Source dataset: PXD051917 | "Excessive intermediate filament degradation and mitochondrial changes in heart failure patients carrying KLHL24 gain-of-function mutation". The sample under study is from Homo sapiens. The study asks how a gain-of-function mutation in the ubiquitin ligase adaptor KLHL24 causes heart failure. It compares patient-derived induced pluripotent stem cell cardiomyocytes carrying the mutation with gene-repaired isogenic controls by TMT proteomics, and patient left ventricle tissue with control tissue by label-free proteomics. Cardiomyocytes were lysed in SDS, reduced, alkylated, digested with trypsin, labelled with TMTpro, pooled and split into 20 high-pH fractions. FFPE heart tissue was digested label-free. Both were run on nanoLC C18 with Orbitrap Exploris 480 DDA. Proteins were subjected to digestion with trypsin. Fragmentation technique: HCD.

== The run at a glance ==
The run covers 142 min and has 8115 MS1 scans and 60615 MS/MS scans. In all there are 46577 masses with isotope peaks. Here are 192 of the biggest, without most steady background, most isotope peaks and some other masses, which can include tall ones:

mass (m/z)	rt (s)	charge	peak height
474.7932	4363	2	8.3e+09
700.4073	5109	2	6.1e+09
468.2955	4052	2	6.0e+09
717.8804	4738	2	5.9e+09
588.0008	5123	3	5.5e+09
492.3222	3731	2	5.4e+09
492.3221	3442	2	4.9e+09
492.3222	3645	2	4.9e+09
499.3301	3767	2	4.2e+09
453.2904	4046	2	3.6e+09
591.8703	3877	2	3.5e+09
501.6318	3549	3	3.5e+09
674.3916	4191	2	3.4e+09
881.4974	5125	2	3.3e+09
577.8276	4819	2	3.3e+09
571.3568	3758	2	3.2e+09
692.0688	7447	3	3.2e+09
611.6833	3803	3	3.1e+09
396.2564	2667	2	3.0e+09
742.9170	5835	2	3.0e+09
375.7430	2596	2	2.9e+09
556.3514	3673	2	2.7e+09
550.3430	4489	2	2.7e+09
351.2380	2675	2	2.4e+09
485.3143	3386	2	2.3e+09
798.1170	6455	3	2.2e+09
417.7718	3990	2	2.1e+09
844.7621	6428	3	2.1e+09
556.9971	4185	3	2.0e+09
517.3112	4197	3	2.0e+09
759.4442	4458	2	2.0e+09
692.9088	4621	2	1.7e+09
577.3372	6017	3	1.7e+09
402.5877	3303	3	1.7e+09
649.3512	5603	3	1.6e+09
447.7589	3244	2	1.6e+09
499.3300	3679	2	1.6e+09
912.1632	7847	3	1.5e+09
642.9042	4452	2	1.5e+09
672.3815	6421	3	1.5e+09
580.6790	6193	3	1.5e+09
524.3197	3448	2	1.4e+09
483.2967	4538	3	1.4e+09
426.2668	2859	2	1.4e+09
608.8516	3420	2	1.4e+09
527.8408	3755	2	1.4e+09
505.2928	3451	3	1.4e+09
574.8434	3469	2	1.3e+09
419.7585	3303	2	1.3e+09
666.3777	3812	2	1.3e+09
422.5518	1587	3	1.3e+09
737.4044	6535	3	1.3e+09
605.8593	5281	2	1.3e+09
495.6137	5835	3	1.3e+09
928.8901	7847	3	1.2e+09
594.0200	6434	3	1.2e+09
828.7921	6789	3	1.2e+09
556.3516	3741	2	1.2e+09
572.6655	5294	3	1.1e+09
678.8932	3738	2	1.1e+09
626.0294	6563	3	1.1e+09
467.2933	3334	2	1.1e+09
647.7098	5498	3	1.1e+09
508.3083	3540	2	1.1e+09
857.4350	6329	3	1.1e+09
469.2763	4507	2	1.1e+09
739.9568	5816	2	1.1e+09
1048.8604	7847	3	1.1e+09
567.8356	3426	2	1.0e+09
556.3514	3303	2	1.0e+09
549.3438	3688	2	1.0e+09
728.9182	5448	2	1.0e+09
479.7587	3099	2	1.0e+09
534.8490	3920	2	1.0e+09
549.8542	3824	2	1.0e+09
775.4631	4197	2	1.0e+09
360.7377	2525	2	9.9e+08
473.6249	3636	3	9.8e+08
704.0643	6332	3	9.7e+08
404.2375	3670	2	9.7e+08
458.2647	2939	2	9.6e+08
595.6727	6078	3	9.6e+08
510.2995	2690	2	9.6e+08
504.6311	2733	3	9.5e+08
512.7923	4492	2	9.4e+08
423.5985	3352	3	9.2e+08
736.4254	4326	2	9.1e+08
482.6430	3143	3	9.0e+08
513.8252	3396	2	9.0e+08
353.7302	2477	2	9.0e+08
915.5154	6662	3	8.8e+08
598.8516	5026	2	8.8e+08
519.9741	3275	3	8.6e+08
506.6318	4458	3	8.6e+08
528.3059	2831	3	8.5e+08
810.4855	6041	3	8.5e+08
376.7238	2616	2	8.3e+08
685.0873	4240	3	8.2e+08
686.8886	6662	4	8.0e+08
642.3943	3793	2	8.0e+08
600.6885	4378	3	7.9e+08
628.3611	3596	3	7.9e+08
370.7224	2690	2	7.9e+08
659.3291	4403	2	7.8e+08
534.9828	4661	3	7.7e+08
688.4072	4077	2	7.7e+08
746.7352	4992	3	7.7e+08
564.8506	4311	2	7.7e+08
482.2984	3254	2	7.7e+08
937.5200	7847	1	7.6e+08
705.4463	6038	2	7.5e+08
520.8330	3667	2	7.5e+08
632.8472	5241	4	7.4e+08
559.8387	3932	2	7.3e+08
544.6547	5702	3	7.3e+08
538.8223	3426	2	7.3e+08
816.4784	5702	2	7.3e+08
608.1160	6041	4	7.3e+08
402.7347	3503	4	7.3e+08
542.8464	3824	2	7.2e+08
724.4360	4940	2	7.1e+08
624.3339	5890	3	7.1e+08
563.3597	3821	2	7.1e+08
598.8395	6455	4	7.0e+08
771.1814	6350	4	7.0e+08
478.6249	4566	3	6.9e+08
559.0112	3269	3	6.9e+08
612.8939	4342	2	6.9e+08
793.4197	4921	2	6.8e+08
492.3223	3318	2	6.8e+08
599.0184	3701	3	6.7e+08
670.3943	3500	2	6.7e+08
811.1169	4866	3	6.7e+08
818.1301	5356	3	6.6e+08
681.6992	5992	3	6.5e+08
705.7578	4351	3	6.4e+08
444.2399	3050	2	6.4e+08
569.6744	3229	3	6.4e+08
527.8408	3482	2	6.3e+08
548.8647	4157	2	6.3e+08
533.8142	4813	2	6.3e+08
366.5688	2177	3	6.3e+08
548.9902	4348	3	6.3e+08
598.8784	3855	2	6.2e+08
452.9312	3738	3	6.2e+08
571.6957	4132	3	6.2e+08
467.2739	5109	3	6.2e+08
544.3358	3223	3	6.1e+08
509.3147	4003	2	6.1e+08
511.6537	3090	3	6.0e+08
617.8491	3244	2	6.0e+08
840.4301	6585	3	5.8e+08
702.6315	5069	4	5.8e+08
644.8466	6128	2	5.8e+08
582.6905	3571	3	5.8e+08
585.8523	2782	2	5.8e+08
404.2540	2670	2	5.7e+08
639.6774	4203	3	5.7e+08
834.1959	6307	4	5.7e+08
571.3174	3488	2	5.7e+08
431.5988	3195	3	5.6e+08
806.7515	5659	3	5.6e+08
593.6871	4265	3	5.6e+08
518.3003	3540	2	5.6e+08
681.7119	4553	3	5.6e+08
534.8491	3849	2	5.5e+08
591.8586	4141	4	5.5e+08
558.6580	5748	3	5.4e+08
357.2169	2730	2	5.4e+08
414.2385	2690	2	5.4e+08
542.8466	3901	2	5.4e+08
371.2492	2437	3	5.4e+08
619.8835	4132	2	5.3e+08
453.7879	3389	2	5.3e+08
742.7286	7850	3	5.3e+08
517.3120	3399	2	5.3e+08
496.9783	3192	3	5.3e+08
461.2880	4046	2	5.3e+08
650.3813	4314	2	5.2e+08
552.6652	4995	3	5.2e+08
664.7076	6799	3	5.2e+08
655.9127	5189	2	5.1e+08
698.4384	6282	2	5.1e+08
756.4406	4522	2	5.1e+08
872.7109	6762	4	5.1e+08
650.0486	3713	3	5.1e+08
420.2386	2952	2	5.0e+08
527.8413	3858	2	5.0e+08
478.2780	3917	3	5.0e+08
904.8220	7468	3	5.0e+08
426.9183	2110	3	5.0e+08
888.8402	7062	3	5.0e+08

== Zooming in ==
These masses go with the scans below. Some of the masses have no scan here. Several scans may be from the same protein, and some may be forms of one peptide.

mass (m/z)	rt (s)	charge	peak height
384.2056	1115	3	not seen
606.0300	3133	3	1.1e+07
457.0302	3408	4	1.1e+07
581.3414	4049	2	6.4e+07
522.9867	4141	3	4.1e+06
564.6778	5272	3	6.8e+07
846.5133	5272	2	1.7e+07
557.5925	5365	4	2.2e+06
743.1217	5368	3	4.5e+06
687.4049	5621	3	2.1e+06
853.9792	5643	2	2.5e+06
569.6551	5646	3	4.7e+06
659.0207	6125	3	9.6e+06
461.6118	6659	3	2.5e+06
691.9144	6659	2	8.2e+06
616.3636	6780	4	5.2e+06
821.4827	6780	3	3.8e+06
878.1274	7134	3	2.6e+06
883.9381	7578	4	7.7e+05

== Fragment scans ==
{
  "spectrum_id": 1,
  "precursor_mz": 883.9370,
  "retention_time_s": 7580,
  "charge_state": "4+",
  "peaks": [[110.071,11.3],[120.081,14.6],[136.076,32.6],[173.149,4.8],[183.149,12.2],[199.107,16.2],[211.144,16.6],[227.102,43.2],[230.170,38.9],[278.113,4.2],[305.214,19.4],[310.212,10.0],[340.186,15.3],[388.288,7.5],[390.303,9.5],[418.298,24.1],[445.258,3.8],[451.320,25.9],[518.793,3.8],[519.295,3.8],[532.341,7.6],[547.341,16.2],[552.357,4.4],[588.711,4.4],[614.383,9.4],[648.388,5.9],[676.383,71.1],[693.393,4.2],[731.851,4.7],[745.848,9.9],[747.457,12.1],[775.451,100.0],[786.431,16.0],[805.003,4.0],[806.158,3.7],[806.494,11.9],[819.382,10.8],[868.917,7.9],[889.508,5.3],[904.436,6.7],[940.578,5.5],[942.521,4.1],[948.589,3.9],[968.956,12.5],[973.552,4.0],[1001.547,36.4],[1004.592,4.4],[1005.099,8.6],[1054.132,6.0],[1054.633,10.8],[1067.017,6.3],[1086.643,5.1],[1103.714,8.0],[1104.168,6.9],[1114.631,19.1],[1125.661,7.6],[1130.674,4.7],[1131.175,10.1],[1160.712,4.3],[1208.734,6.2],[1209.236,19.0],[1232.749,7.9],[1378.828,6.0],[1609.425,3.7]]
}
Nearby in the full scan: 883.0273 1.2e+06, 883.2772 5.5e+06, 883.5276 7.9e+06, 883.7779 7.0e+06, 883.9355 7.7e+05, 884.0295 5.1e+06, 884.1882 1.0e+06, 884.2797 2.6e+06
Assigned peaks:
- 451.32: y1+ +K(tmtpro)
- 614.38: y2+ +Y
- 786.43: y4+ +GD
- 942.52: y6+ +GV
- 693.39: b4+
- 745.85: b11++
- 819.38: b12++ +F
- 868.92: b13++ +V
- 904.44: b14++ +A
- 968.96: b15++ +E
- 519.30: b2-H2O+
- 1067.02: b17-H2O++
- 110.07: imm H
- 120.08: imm F
- 136.08: imm Y
- 305.21: whole tag
Proposed sequence: (tmtpro)-TMVGFGPEDDHFVAELTYNYGVGDYK(tmtpro) [90%]
From: Glyoxalase domain-containing protein 4 (GLOD4, Q9HC38)

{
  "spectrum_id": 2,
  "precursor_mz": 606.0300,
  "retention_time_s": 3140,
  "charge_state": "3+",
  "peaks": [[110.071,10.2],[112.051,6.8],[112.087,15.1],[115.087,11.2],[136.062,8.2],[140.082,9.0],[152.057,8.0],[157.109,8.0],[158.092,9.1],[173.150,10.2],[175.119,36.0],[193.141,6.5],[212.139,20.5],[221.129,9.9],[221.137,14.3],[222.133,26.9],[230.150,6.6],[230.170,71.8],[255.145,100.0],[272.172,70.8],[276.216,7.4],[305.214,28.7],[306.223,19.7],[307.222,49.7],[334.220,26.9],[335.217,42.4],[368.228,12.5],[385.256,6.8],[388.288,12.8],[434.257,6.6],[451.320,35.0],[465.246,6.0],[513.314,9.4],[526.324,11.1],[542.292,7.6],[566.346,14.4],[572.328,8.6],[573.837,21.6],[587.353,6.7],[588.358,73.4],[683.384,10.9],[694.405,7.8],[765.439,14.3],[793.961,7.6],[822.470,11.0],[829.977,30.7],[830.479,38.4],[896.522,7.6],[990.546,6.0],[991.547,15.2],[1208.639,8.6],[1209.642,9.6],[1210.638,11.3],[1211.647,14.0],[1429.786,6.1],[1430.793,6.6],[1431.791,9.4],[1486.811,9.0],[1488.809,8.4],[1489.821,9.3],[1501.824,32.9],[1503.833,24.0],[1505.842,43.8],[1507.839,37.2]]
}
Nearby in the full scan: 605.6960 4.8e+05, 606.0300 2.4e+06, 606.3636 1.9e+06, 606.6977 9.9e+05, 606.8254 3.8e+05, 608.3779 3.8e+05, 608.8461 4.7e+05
Assigned peaks:
- 451.32: y1+ +K(tmtpro)
- 566.35: y2+ +D
- 694.41: y3+ +Q
- 765.44: y4+ +A
- 526.32: b4++
- 683.38: b7++ +AQD
- 305.21: whole tag
Proposed sequence: (tmtpro)-GK(tmtpro)QEAQDK(tmtpro) [90%]
From: Intersectin-1 (ITSN1, Q15811)

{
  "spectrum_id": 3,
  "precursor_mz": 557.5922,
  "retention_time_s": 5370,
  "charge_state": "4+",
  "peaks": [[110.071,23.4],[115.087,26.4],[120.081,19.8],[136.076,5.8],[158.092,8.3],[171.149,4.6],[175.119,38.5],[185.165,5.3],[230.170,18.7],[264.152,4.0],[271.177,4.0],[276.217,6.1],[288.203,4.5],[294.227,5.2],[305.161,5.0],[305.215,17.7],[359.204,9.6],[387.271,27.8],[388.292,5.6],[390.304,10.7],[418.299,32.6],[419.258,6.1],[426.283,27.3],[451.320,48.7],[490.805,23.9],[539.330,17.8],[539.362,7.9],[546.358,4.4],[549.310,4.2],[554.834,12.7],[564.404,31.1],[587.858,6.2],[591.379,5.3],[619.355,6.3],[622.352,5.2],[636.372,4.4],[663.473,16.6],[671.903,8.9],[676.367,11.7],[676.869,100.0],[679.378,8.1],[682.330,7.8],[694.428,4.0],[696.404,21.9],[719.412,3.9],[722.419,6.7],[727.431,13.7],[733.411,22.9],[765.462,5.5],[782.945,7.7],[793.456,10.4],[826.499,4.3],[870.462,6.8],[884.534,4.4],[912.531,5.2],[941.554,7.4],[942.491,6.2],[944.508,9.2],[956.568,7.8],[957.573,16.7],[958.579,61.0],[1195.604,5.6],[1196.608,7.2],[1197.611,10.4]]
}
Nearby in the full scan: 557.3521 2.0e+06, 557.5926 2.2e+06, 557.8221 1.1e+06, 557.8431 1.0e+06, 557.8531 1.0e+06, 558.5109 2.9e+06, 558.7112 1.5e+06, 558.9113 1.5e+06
Assigned peaks:
- 451.32: y1+ +K(tmtpro)
- 564.40: y2+ +L
- 663.47: y3+ +V
- 419.26: b1+ +(tmtpro)-N
- 426.28: b2++ +K(tmtpro)
- 490.81: b3++ +E
- 554.83: b4++ +Q
- 619.36: b5++ +E
- 676.87: b6++ +D
- 733.41: b7++ +I
- 782.95: b8++ +V
- 305.22: whole tag
Proposed sequence: (tmtpro)-NK(tmtpro)EQEDIVVLK(tmtpro) [99%]
From: Intersectin-1 (ITSN1, Q15811)

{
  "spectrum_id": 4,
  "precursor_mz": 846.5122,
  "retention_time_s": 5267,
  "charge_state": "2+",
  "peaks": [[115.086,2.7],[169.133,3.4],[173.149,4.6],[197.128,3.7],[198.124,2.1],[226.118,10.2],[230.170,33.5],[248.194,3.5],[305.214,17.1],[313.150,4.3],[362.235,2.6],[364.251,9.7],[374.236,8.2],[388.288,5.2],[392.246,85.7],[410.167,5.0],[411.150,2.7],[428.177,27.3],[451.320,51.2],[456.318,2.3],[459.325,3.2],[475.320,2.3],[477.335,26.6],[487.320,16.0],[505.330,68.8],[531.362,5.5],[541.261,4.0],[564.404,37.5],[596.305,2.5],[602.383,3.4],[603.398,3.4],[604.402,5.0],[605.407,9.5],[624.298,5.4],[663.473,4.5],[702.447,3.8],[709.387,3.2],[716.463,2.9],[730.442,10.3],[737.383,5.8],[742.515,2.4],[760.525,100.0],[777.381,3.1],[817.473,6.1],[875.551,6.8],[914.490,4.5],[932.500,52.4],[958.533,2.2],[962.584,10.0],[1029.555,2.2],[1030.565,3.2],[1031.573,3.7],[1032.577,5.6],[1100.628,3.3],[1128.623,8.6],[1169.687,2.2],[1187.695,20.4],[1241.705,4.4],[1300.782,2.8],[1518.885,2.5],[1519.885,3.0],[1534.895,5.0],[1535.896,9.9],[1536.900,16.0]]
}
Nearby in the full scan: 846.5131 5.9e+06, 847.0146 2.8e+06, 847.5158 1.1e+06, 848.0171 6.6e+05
Assigned peaks:
- 451.32: y1+ +K(tmtpro)
- 564.40: y2+ +L
- 663.47: y3+ +V
- 760.53: y4+ +P
- 875.55: y5+ +D
- 962.58: y6+ +S
- 1187.70: y8+ +PQ
- 1300.78: y9+ +L
- 392.25: b1+ +(tmtpro)-S
- 505.33: b2+ +L
- 602.38: b3+ +P
- 730.44: b4+ +Q
- 817.47: b5+ +S
- 932.50: b6+ +D
- 1029.56: b7+ +P
- 1128.62: b8+ +V
- 1241.71: b9+ +L
- 742.52: y4-H2O+
- 1169.69: y8-H2O+
- 487.32: b2-H2O+
- 914.49: b6-H2O+
- 364.25: a1+
- 477.34: a2+
- 702.45: a4+
- 1100.63: a8+
- 169.13: internal PV-CO
- 197.13: internal PV
- 198.12: internal PQ-CO
- 226.12: internal PQ
- 313.15: internal PQS
- 428.18: internal PQSD
- 624.30: internal PQSDPV
- 305.21: whole tag
Proposed sequence: (tmtpro)-SLPQSDPVLK(tmtpro) [99%]
From: Glyoxalase domain-containing protein 4 (GLOD4, Q9HC38)

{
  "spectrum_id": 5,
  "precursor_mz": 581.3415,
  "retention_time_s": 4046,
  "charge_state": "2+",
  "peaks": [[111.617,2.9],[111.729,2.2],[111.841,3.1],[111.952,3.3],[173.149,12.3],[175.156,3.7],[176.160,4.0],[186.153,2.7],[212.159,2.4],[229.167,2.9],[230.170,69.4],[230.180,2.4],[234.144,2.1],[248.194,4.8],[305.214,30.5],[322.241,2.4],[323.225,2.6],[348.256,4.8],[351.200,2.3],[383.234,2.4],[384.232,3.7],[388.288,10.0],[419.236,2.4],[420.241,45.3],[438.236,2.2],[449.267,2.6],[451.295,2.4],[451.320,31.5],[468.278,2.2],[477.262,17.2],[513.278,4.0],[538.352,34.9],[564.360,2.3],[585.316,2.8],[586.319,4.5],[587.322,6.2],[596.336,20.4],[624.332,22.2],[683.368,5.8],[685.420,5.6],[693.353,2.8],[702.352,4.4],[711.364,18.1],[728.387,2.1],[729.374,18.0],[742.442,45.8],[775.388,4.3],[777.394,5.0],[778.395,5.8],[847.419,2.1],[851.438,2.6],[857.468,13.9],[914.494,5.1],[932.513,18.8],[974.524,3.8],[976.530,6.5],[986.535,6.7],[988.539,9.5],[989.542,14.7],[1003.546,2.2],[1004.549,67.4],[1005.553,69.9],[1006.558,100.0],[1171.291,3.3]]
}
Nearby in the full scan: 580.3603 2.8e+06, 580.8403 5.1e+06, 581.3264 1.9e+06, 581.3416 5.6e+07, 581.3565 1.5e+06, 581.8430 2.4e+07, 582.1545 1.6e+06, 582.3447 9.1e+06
Assigned peaks: none
Proposed sequence: unassigned

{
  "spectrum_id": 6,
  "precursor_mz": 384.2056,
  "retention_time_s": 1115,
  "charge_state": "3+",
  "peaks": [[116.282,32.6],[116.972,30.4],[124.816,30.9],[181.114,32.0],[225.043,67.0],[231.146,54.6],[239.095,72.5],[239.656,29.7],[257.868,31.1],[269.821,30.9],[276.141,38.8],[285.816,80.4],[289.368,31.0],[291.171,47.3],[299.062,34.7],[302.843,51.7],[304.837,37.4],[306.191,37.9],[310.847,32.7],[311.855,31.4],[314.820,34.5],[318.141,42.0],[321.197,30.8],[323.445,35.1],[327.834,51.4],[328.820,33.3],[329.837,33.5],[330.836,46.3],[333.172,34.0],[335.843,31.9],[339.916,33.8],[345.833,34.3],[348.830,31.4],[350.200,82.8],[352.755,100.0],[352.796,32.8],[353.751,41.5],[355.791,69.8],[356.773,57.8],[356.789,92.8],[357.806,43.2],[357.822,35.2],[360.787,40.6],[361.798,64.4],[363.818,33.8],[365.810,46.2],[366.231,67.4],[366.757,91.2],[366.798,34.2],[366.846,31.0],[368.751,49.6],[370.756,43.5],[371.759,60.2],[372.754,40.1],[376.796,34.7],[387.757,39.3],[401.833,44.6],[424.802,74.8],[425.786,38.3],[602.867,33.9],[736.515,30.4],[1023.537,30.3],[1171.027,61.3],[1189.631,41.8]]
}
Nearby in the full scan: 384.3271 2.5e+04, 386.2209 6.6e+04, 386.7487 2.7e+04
Assigned peaks: none
Proposed sequence: unassigned

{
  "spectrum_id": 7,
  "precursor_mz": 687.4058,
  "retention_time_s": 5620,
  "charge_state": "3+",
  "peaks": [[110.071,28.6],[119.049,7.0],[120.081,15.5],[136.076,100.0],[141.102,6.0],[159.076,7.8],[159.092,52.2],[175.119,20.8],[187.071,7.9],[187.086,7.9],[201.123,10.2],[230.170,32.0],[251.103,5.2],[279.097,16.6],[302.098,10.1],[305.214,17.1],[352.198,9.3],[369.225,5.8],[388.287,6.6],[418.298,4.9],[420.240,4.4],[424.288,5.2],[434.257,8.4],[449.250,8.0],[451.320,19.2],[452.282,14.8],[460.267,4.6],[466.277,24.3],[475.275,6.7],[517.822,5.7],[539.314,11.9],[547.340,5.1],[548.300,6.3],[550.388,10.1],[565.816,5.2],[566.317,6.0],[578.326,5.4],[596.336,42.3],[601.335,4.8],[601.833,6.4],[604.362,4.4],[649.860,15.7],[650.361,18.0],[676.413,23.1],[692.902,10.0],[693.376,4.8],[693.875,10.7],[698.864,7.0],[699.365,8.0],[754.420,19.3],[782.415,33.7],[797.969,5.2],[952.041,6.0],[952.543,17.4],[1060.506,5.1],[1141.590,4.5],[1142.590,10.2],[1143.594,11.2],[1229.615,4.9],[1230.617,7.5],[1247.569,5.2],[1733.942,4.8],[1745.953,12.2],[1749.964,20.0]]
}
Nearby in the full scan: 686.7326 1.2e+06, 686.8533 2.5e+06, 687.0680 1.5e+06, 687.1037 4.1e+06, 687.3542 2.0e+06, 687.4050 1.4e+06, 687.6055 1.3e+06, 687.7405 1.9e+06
Assigned peaks:
- 175.12: y1+ +R
- 369.23: y3+ +PP
- 466.28: y4+ +P
- 676.41: y6+ +PL
- 434.26: b1+ +(tmtpro)-E
- 547.34: b2+ +L
- 692.90: b6++
- 797.97: b8++ +PL
- 352.20: y3-NH3+
- 449.25: y4-NH3+
- 120.08: imm F
- 305.21: whole tag
Proposed sequence: (tmtpro)-ELFEK(tmtpro)EPLPPPR [99%]
From: Pre-mRNA-splicing factor ISY1 homolog (ISY1, Q9ULR0)

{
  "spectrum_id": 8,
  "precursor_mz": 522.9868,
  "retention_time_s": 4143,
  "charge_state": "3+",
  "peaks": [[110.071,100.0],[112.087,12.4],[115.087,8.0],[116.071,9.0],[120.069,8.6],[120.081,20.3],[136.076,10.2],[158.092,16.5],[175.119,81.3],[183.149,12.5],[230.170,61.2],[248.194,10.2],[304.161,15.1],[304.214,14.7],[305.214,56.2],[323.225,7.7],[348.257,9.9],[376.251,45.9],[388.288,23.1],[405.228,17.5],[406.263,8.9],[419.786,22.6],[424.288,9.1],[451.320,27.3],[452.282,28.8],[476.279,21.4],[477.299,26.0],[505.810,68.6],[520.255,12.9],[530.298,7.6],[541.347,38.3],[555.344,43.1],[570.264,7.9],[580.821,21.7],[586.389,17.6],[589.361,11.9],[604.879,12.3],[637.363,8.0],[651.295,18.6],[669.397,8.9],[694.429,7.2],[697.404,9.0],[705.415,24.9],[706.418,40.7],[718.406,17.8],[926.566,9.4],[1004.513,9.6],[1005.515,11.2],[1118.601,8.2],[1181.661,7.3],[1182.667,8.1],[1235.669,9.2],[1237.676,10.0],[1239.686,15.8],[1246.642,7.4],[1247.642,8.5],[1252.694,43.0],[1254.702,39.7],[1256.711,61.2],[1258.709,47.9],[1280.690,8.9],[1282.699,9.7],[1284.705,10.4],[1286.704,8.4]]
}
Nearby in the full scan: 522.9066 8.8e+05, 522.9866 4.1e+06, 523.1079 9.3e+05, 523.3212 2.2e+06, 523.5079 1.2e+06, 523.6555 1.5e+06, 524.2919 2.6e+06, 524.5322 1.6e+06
Assigned peaks:
- 175.12: y1+ +R
- 304.21: y2++ +K(tmtpro)
- 476.28: b2+ +(tmtpro)-GN
- 589.36: b3+ +L
- 718.41: b4+ +E
- 158.09: y1-NH3+
- 112.09: imm R-NH3
- 305.21: whole tag
Proposed sequence: (tmtpro)-GNLELEK(tmtpro)R [90%]
From: Intersectin-1 (ITSN1, Q15811)

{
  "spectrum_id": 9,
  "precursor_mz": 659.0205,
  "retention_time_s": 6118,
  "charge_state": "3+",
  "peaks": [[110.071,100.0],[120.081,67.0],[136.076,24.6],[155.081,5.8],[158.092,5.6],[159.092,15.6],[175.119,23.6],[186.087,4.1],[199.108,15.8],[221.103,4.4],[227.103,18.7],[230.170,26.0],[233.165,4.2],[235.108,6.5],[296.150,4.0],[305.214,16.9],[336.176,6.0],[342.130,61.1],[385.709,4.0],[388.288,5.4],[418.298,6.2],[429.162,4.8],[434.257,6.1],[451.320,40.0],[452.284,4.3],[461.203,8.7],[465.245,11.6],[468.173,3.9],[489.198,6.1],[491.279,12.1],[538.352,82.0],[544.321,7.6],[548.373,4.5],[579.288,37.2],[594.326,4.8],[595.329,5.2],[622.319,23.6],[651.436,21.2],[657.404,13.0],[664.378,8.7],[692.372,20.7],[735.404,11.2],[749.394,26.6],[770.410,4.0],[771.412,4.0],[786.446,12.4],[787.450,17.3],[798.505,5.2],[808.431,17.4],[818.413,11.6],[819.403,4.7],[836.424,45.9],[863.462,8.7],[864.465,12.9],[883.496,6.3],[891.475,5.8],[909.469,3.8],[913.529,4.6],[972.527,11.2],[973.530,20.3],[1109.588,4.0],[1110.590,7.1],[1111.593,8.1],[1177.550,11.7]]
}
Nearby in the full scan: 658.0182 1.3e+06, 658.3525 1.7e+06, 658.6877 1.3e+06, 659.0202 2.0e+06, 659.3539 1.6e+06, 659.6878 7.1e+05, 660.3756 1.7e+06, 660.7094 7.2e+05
Assigned peaks:
- 451.32: y1+ +K(tmtpro)
- 538.35: y2+ +S
- 651.44: y3+ +L
- 798.51: y4+ +F
- 913.53: y5+ +D
- 465.25: b1+ +(tmtpro)-C(cam)
- 579.29: b2+ +N
- 692.37: b3+ +L
- 749.39: b4+ +G
- 836.42: b5+ +S
- 1177.55: b8+ +PED
- 818.41: b5-H2O+
- 819.40: b5-NH3+
- 664.38: a3+
- 808.43: a5+
- 342.13: internal PED
- 429.16: internal SPED
- 489.20: internal PEDF
- 120.08: imm F
- 305.21: whole tag
Proposed sequence: (tmtpro)-C(cam)NLGSPEDFLSK(tmtpro) [99%]
From: ATP-dependent RNA helicase DHX29 (DHX29, Q7Z478)
Further peaks fit a co-eluting peptide: (tmtpro)-EGMLQHWELGQALR, 3+, precursor 658.02. Ions: y1+ 175.12, b2+ 491.28, y5+ 544.32, b3+ 622.32, y6+ 657.40, b4+ 735.40, y7+ 786.45, b5+ 863.46, y8+ 972.53, y9+ 1109.59

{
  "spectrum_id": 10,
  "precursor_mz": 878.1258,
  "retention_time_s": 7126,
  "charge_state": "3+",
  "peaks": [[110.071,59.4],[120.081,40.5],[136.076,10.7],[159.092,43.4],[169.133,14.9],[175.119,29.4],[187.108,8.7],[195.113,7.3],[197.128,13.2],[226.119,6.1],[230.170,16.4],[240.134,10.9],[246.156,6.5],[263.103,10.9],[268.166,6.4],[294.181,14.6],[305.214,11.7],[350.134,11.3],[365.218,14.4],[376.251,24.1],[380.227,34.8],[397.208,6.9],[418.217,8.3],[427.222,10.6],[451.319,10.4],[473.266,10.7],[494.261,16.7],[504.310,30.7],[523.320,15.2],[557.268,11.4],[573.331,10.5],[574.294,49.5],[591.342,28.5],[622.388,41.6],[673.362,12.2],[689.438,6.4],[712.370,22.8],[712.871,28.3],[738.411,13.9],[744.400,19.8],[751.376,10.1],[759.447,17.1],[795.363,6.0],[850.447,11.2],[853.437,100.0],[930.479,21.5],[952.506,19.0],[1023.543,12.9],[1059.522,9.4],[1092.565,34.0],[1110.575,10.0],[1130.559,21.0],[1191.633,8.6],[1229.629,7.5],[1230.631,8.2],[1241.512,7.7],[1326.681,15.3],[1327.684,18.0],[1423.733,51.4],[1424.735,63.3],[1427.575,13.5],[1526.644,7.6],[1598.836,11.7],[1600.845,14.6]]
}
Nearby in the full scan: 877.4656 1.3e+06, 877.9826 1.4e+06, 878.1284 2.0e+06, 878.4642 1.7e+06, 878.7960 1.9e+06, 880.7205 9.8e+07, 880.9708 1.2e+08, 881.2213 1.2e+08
Assigned peaks:
- 175.12: y1+ +R
- 574.29: y5+
- 673.36: y6+ +V
- 744.40: y7+ +A
- 930.48: y8+ +W
- 1059.52: y9+ +E
- 1130.56: y10+ +A
- 1229.63: y11+ +V
- 1326.68: y12+ +P
- 1423.73: y13+ +P
- 712.37: y13++
- 376.25: b1+ +(tmtpro)-A
- 504.31: b2+ +Q
- 591.34: b3+ +S
- 738.41: b4+ +F
- 853.44: b5+ +D
- 952.51: b6+ +V
- 1023.54: b7+ +A
- 1110.58: b8+ +S
- 557.27: y5-NH3+
- 573.33: b3-H2O+
- 1092.57: b8-H2O+
- 1191.63: b9-H2O+
- 169.13: internal VP-CO
- 187.11: internal SV
- 195.11: internal PP
- 197.13: internal VP
- 226.12: internal PQ
- 263.10: internal FD
- 268.17: internal PVA
- 294.18: internal VPP
- 350.13: internal SFD
- 365.22: internal PPVA
- 397.21: internal PVAE
- 494.26: internal PPVAE
- 120.08: imm F
- 159.09: imm W
- 305.21: whole tag
- 712.87: y13++ isotope
- 1230.63: y11+ isotope
- 1327.68: y12+ isotope
- 1424.74: y13+ isotope
Proposed sequence: (tmtpro)-AQSFDVASVPPVAEWAVPQSSR [99%]
From: Intersectin-1 (ITSN1, Q15811)
Further peaks fit a co-eluting peptide: (tmtpro)-AFVHWYVGEGMEEGEFSEAR, 3+, precursor 878.75. Ions: y2+ 246.16, b2+ 523.32, b3+ 622.39, b4+ 759.45, y7+ 795.36, y11+ 1241.51, y13+ 1427.58, y14+ 1526.64

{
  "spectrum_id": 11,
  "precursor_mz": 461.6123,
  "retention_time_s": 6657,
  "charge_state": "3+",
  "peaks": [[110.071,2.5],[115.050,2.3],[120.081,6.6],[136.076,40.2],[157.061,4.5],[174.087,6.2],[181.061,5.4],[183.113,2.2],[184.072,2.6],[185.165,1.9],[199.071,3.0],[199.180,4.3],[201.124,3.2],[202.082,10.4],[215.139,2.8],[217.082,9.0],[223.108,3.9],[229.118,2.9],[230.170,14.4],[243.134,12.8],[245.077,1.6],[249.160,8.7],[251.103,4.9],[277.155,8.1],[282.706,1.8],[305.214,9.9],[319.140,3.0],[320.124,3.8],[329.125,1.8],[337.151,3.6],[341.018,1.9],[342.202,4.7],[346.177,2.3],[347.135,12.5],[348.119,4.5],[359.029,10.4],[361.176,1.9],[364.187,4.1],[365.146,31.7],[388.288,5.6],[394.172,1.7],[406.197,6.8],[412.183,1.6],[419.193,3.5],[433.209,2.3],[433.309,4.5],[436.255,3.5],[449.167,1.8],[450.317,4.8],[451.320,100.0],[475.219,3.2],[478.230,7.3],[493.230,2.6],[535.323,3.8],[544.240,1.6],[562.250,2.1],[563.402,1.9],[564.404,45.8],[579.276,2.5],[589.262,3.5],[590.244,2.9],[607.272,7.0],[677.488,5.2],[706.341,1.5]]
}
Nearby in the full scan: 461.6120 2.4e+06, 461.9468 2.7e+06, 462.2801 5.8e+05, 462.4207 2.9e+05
Assigned peaks:
- 451.32: y1+ +K(tmtpro)
- 564.40: y2+ +L
- 282.71: y2++
- 677.49: y3+ +L
- 202.08: b2+ +NS
- 365.15: b3+ +Y
- 478.23: b4+ +L
- 607.27: b5+ +E
- 706.34: b6+ +V
- 433.31: y1-H2O+
- 184.07: b2-H2O+
- 347.14: b3-H2O+
- 348.12: b3-NH3+
- 589.26: b5-H2O+
- 590.24: b5-NH3+
- 174.09: a2+
- 337.15: a3+
- 579.28: a5+
- 201.12: internal EV-CO
- 215.14: internal LE-CO
- 223.11: internal SY-CO
- 229.12: internal EV
- 243.13: internal LE
- 249.16: internal YL-CO
- 251.10: internal SY
- 277.16: internal YL
- 342.20: internal LEV
- 346.18: internal SYL-H2O
- 364.19: internal SYL
- 406.20: internal YLE
- 493.23: internal SYLE
- 136.08: imm Y
- 305.21: whole tag
Proposed sequence: NSYLEVLLK(tmtpro) [99%]
From: Protein disulfide-isomerase A6 (PDIA6, Q15084)

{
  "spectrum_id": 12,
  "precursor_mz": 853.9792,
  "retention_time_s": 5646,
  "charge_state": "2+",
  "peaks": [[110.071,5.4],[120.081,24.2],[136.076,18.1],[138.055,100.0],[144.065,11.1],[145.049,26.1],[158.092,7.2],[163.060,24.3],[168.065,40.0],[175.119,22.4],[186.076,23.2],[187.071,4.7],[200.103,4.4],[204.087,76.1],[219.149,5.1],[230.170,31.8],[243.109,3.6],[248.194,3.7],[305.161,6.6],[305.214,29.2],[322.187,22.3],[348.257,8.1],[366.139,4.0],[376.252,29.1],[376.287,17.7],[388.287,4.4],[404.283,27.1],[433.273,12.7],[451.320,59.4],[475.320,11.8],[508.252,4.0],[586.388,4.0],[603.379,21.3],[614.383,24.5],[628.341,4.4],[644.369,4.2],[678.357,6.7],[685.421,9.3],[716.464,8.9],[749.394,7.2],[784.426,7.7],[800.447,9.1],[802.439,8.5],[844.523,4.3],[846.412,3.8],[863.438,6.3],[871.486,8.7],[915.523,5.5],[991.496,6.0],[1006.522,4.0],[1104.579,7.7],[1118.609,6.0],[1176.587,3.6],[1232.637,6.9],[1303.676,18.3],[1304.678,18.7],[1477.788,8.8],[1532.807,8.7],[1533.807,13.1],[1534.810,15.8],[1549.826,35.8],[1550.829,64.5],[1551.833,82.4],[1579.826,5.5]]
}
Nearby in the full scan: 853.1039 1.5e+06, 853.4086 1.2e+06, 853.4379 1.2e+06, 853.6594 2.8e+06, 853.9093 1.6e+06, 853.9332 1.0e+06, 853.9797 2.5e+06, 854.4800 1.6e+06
Assigned peaks:
- 175.12: y1+ +R
- 322.19: y2+ +F
- 508.25: y4+ +GE
- 678.36: y6+ +GL
- 749.39: y7+ +A
- 863.44: y8+ +N
- 991.50: y9+ +Q
- 1104.58: y10+ +I
- 1232.64: y11+ +Q
- 1303.68: y12+ +A
- 404.28: b1+ +(tmtpro)-V
- 475.32: b2+ +A
- 603.38: b3+ +Q
- 716.46: b4+ +I
- 844.52: b5+ +Q
- 158.09: y1-NH3+
- 305.16: y2-NH3+
- 846.41: y8-NH3+
- 376.29: a1+
- 243.11: internal NAG
- 120.08: imm F
- 305.21: whole tag
- 1304.68: y12+ isotope
Proposed sequence: (tmtpro)-VAQIQNAGLGEFR [99%]
From: Pre-mRNA-splicing factor ISY1 homolog (ISY1, Q9ULR0)

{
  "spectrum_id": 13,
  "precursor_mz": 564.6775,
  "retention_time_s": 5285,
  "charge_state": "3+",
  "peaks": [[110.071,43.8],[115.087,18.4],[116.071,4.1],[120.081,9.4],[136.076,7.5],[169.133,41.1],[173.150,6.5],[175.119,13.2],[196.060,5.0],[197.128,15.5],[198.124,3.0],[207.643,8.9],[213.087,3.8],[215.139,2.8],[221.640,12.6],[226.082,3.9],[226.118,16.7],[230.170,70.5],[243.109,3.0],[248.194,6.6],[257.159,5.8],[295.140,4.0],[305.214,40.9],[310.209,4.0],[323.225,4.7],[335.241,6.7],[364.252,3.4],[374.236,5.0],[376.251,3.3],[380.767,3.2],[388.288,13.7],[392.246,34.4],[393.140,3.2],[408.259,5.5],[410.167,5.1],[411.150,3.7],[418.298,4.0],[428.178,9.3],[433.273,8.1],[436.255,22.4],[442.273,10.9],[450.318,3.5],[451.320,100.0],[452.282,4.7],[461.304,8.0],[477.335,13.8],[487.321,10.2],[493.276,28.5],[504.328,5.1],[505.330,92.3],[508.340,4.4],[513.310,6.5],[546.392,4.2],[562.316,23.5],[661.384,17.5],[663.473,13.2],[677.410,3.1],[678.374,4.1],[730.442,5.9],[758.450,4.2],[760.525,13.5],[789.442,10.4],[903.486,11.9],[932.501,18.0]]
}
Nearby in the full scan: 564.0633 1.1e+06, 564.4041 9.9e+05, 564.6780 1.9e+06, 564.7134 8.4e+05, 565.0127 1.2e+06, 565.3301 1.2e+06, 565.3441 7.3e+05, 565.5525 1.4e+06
Same neutral mass as scan 4, at another charge and at about the same time. Recurring here: scan 4's b1+, b2+, b4+, b6+, y1+, y3+ and y4+.
Assigned peaks:
- 451.32: y1+ +K(tmtpro)
- 663.47: y3+ +VL
- 760.53: y4+ +P
- 380.77: y4++
- 392.25: b1+ +(tmtpro)-S
- 505.33: b2+ +L
- 730.44: b4+ +PQ
- 932.50: b6+ +SD
- 546.39: y2-H2O+
- 487.32: b2-H2O+
- 364.25: a1+
- 477.34: a2+
- 428.18: internal PQSD
- 305.21: whole tag
Proposed sequence: (tmtpro)-SLPQSDPVLK(tmtpro) [99%]
From: Glyoxalase domain-containing protein 4 (GLOD4, Q9HC38)

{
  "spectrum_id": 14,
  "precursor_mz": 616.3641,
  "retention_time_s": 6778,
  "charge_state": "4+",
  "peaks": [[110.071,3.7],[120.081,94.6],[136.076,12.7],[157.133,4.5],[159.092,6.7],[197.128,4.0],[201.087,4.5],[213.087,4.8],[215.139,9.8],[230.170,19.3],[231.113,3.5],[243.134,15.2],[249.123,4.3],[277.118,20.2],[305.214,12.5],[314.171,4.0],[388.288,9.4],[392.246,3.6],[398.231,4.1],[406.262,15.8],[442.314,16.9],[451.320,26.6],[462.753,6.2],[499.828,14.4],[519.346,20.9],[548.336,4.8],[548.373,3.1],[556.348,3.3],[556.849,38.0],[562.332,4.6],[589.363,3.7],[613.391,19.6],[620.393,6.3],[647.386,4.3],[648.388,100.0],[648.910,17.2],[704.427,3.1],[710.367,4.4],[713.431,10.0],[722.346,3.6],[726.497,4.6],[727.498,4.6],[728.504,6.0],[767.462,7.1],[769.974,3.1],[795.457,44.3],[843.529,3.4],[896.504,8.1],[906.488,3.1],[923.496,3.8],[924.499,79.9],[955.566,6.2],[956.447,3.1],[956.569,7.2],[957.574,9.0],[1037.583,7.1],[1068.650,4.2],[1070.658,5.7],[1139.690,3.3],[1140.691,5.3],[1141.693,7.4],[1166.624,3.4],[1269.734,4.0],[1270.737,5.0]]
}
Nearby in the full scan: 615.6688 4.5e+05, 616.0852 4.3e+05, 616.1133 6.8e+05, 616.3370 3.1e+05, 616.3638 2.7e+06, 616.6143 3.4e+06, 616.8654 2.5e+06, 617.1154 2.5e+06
Assigned peaks:
- 451.32: y1+ +K(tmtpro)
- 442.31: y2++ +K(tmtpro)
- 499.83: y3++ +D
- 556.85: y4++ +N
- 613.39: y5++ +L
- 648.91: y6++ +A
- 713.43: y7++ +E
- 769.97: y8++ +L
- 406.26: b1+ +(tmtpro)-T
- 519.35: b2+ +L
- 648.39: b3+ +E
- 795.46: b4+ +F
- 924.50: b5+ +E
- 1037.58: b6+ +L
- 1166.62: b7+ +E
- 548.34: y4-NH3++
- 704.43: y7-H2O++
- 906.49: b5-H2O+
- 620.39: a3+
- 767.46: a4+
- 896.50: a5+
- 201.09: internal EA
- 215.14: internal LE-CO
- 243.13: internal LE
- 249.12: internal EF-CO
- 277.12: internal EF
- 314.17: internal LEA
- 120.08: imm F
- 305.21: whole tag
Proposed sequence: (tmtpro)-TLEFELEALNDK(tmtpro)K(tmtpro) [99%]
From: Intersectin-1 (ITSN1, Q15811)

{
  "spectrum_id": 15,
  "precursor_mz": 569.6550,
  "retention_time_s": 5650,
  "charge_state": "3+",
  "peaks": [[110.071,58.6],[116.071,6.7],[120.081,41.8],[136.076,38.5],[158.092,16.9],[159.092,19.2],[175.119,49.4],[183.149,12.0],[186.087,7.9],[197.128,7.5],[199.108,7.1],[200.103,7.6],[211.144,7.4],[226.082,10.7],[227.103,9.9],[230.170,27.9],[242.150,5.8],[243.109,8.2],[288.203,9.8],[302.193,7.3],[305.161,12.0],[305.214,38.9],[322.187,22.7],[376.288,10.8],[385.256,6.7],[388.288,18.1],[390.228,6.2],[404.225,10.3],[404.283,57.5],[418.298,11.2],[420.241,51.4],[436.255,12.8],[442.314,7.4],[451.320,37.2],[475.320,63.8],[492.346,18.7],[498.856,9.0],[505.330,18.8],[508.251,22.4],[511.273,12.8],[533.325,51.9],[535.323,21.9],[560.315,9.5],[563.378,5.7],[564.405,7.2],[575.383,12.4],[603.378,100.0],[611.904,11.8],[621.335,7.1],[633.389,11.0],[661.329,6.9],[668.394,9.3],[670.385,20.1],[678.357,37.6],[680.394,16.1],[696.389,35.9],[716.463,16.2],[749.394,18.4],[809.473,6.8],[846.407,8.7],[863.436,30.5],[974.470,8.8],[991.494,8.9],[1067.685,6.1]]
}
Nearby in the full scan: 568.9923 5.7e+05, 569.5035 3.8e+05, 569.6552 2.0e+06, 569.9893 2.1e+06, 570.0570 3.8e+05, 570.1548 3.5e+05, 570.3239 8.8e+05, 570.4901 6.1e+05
Same neutral mass as scan 12, in a different charge state and at about the same time. Shared peaks include that scan's b4+, y1+, y2+, y4+, y6+, y7+, y8+ and y9+.
Assigned peaks:
- 175.12: y1+ +R
- 322.19: y2+ +F
- 508.25: y4+ +GE
- 621.34: y5+ +L
- 678.36: y6+ +G
- 749.39: y7+ +A
- 863.44: y8+ +N
- 991.49: y9+ +Q
- 404.28: b1+ +(tmtpro)-V
- 475.32: b2+ +A
- 603.38: b3+ +Q
- 716.46: b4+ +I
- 158.09: y1-NH3+
- 305.16: y2-NH3+
- 661.33: y6-NH3+
- 846.41: y8-NH3+
- 974.47: y9-NH3+
- 376.29: a1+
- 575.38: a3+
- 186.09: internal NA
- 200.10: internal AQ
- 242.15: internal QI
- 243.11: internal QN
- 120.08: imm F
- 305.21: whole tag
Proposed sequence: (tmtpro)-VAQIQNAGLGEFR [99%]
From: Pre-mRNA-splicing factor ISY1 homolog (ISY1, Q9ULR0)

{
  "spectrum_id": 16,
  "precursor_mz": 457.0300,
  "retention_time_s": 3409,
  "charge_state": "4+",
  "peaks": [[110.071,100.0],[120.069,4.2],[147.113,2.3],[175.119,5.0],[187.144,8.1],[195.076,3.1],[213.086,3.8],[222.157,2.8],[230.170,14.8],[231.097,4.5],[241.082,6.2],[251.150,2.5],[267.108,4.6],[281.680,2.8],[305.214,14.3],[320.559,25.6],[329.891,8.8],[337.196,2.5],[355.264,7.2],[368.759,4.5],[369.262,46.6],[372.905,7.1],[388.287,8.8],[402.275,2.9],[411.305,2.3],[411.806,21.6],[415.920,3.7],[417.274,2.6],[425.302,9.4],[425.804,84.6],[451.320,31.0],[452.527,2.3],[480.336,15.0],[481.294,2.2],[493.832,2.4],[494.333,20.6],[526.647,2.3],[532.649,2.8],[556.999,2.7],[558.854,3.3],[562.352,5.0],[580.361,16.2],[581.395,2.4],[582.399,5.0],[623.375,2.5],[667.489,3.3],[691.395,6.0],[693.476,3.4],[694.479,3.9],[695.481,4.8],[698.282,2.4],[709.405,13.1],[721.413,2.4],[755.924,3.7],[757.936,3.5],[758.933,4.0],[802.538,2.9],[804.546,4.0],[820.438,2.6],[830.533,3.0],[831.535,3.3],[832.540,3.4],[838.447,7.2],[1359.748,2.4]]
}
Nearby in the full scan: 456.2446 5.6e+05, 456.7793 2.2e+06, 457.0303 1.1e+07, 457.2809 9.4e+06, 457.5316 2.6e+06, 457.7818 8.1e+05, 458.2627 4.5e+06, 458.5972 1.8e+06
Assigned peaks:
- 451.32: y1+ +K(tmtpro)
- 580.36: y2+ +E
- 709.41: y3+ +E
- 838.45: y4+ +E
- 369.26: b1++ +(tmtpro)-K(tmtpro)
- 425.80: b2++ +L
- 494.33: b3++ +H
- 329.89: b3+++
- 558.85: b4++ +E
- 372.91: b4+++
- 623.38: b5++ +E
- 415.92: b5+++
- 562.35: y2-H2O+
- 281.68: y2-H2O++
- 691.40: y3-H2O+
- 820.44: y4-H2O+
- 452.53: precursor-H2O++++
- 251.15: internal LH
- 267.11: internal HE
- 110.07: imm H
- 305.21: whole tag
Proposed sequence: (tmtpro)-K(tmtpro)LHEEEK(tmtpro) [99%]
From: Intersectin-1 (ITSN1, Q15811)

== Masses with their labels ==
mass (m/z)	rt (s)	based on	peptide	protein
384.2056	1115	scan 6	unlabelled	-
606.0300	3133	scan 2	(tmtpro)-GK(tmtpro)QEAQDK(tmtpro)	ITSN1
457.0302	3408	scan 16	(tmtpro)-K(tmtpro)LHEEEK(tmtpro)	ITSN1
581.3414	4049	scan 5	unlabelled	-
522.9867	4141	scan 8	(tmtpro)-GNLELEK(tmtpro)R	ITSN1
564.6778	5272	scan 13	(tmtpro)-SLPQSDPVLK(tmtpro)	GLOD4
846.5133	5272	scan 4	(tmtpro)-SLPQSDPVLK(tmtpro)	GLOD4
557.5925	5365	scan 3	(tmtpro)-NK(tmtpro)EQEDIVVLK(tmtpro)	ITSN1
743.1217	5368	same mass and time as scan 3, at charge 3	(tmtpro)-NK(tmtpro)EQEDIVVLK(tmtpro)	ITSN1
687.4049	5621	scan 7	(tmtpro)-ELFEK(tmtpro)EPLPPPR	ISY1
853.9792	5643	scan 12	(tmtpro)-VAQIQNAGLGEFR	ISY1
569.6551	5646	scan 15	(tmtpro)-VAQIQNAGLGEFR	ISY1
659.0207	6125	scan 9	(tmtpro)-C(cam)NLGSPEDFLSK(tmtpro)	DHX29
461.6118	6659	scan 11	NSYLEVLLK(tmtpro)	PDIA6
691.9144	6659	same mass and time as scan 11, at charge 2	NSYLEVLLK(tmtpro)	PDIA6
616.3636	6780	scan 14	(tmtpro)-TLEFELEALNDK(tmtpro)K(tmtpro)	ITSN1
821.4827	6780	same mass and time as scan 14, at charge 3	(tmtpro)-TLEFELEALNDK(tmtpro)K(tmtpro)	ITSN1
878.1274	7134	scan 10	(tmtpro)-AQSFDVASVPPVAEWAVPQSSR	ITSN1
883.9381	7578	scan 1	(tmtpro)-TMVGFGPEDDHFVAELTYNYGVGDYK(tmtpro)	GLOD4

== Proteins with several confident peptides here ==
- Scans 1, 4 and 13: 2 peptides of Glyoxalase domain-containing protein 4 (GLOD4, Q9HC38). These scans cover residues 71-96 and 146-155 of its 313 residues.
- Scans 2, 3, 8, 10, 14 and 16: 6 peptides of Intersectin-1 (ITSN1, Q15811). These scans cover residues 201-222, 361-368, 462-472, 477-489, 675-681 and 697-704 of its 1721 residues.
- Scans 7, 12 and 15: 2 peptides of Pre-mRNA-splicing factor ISY1 homolog (ISY1, Q9ULR0). These scans cover residues 57-69 and 134-145 of its 285 residues.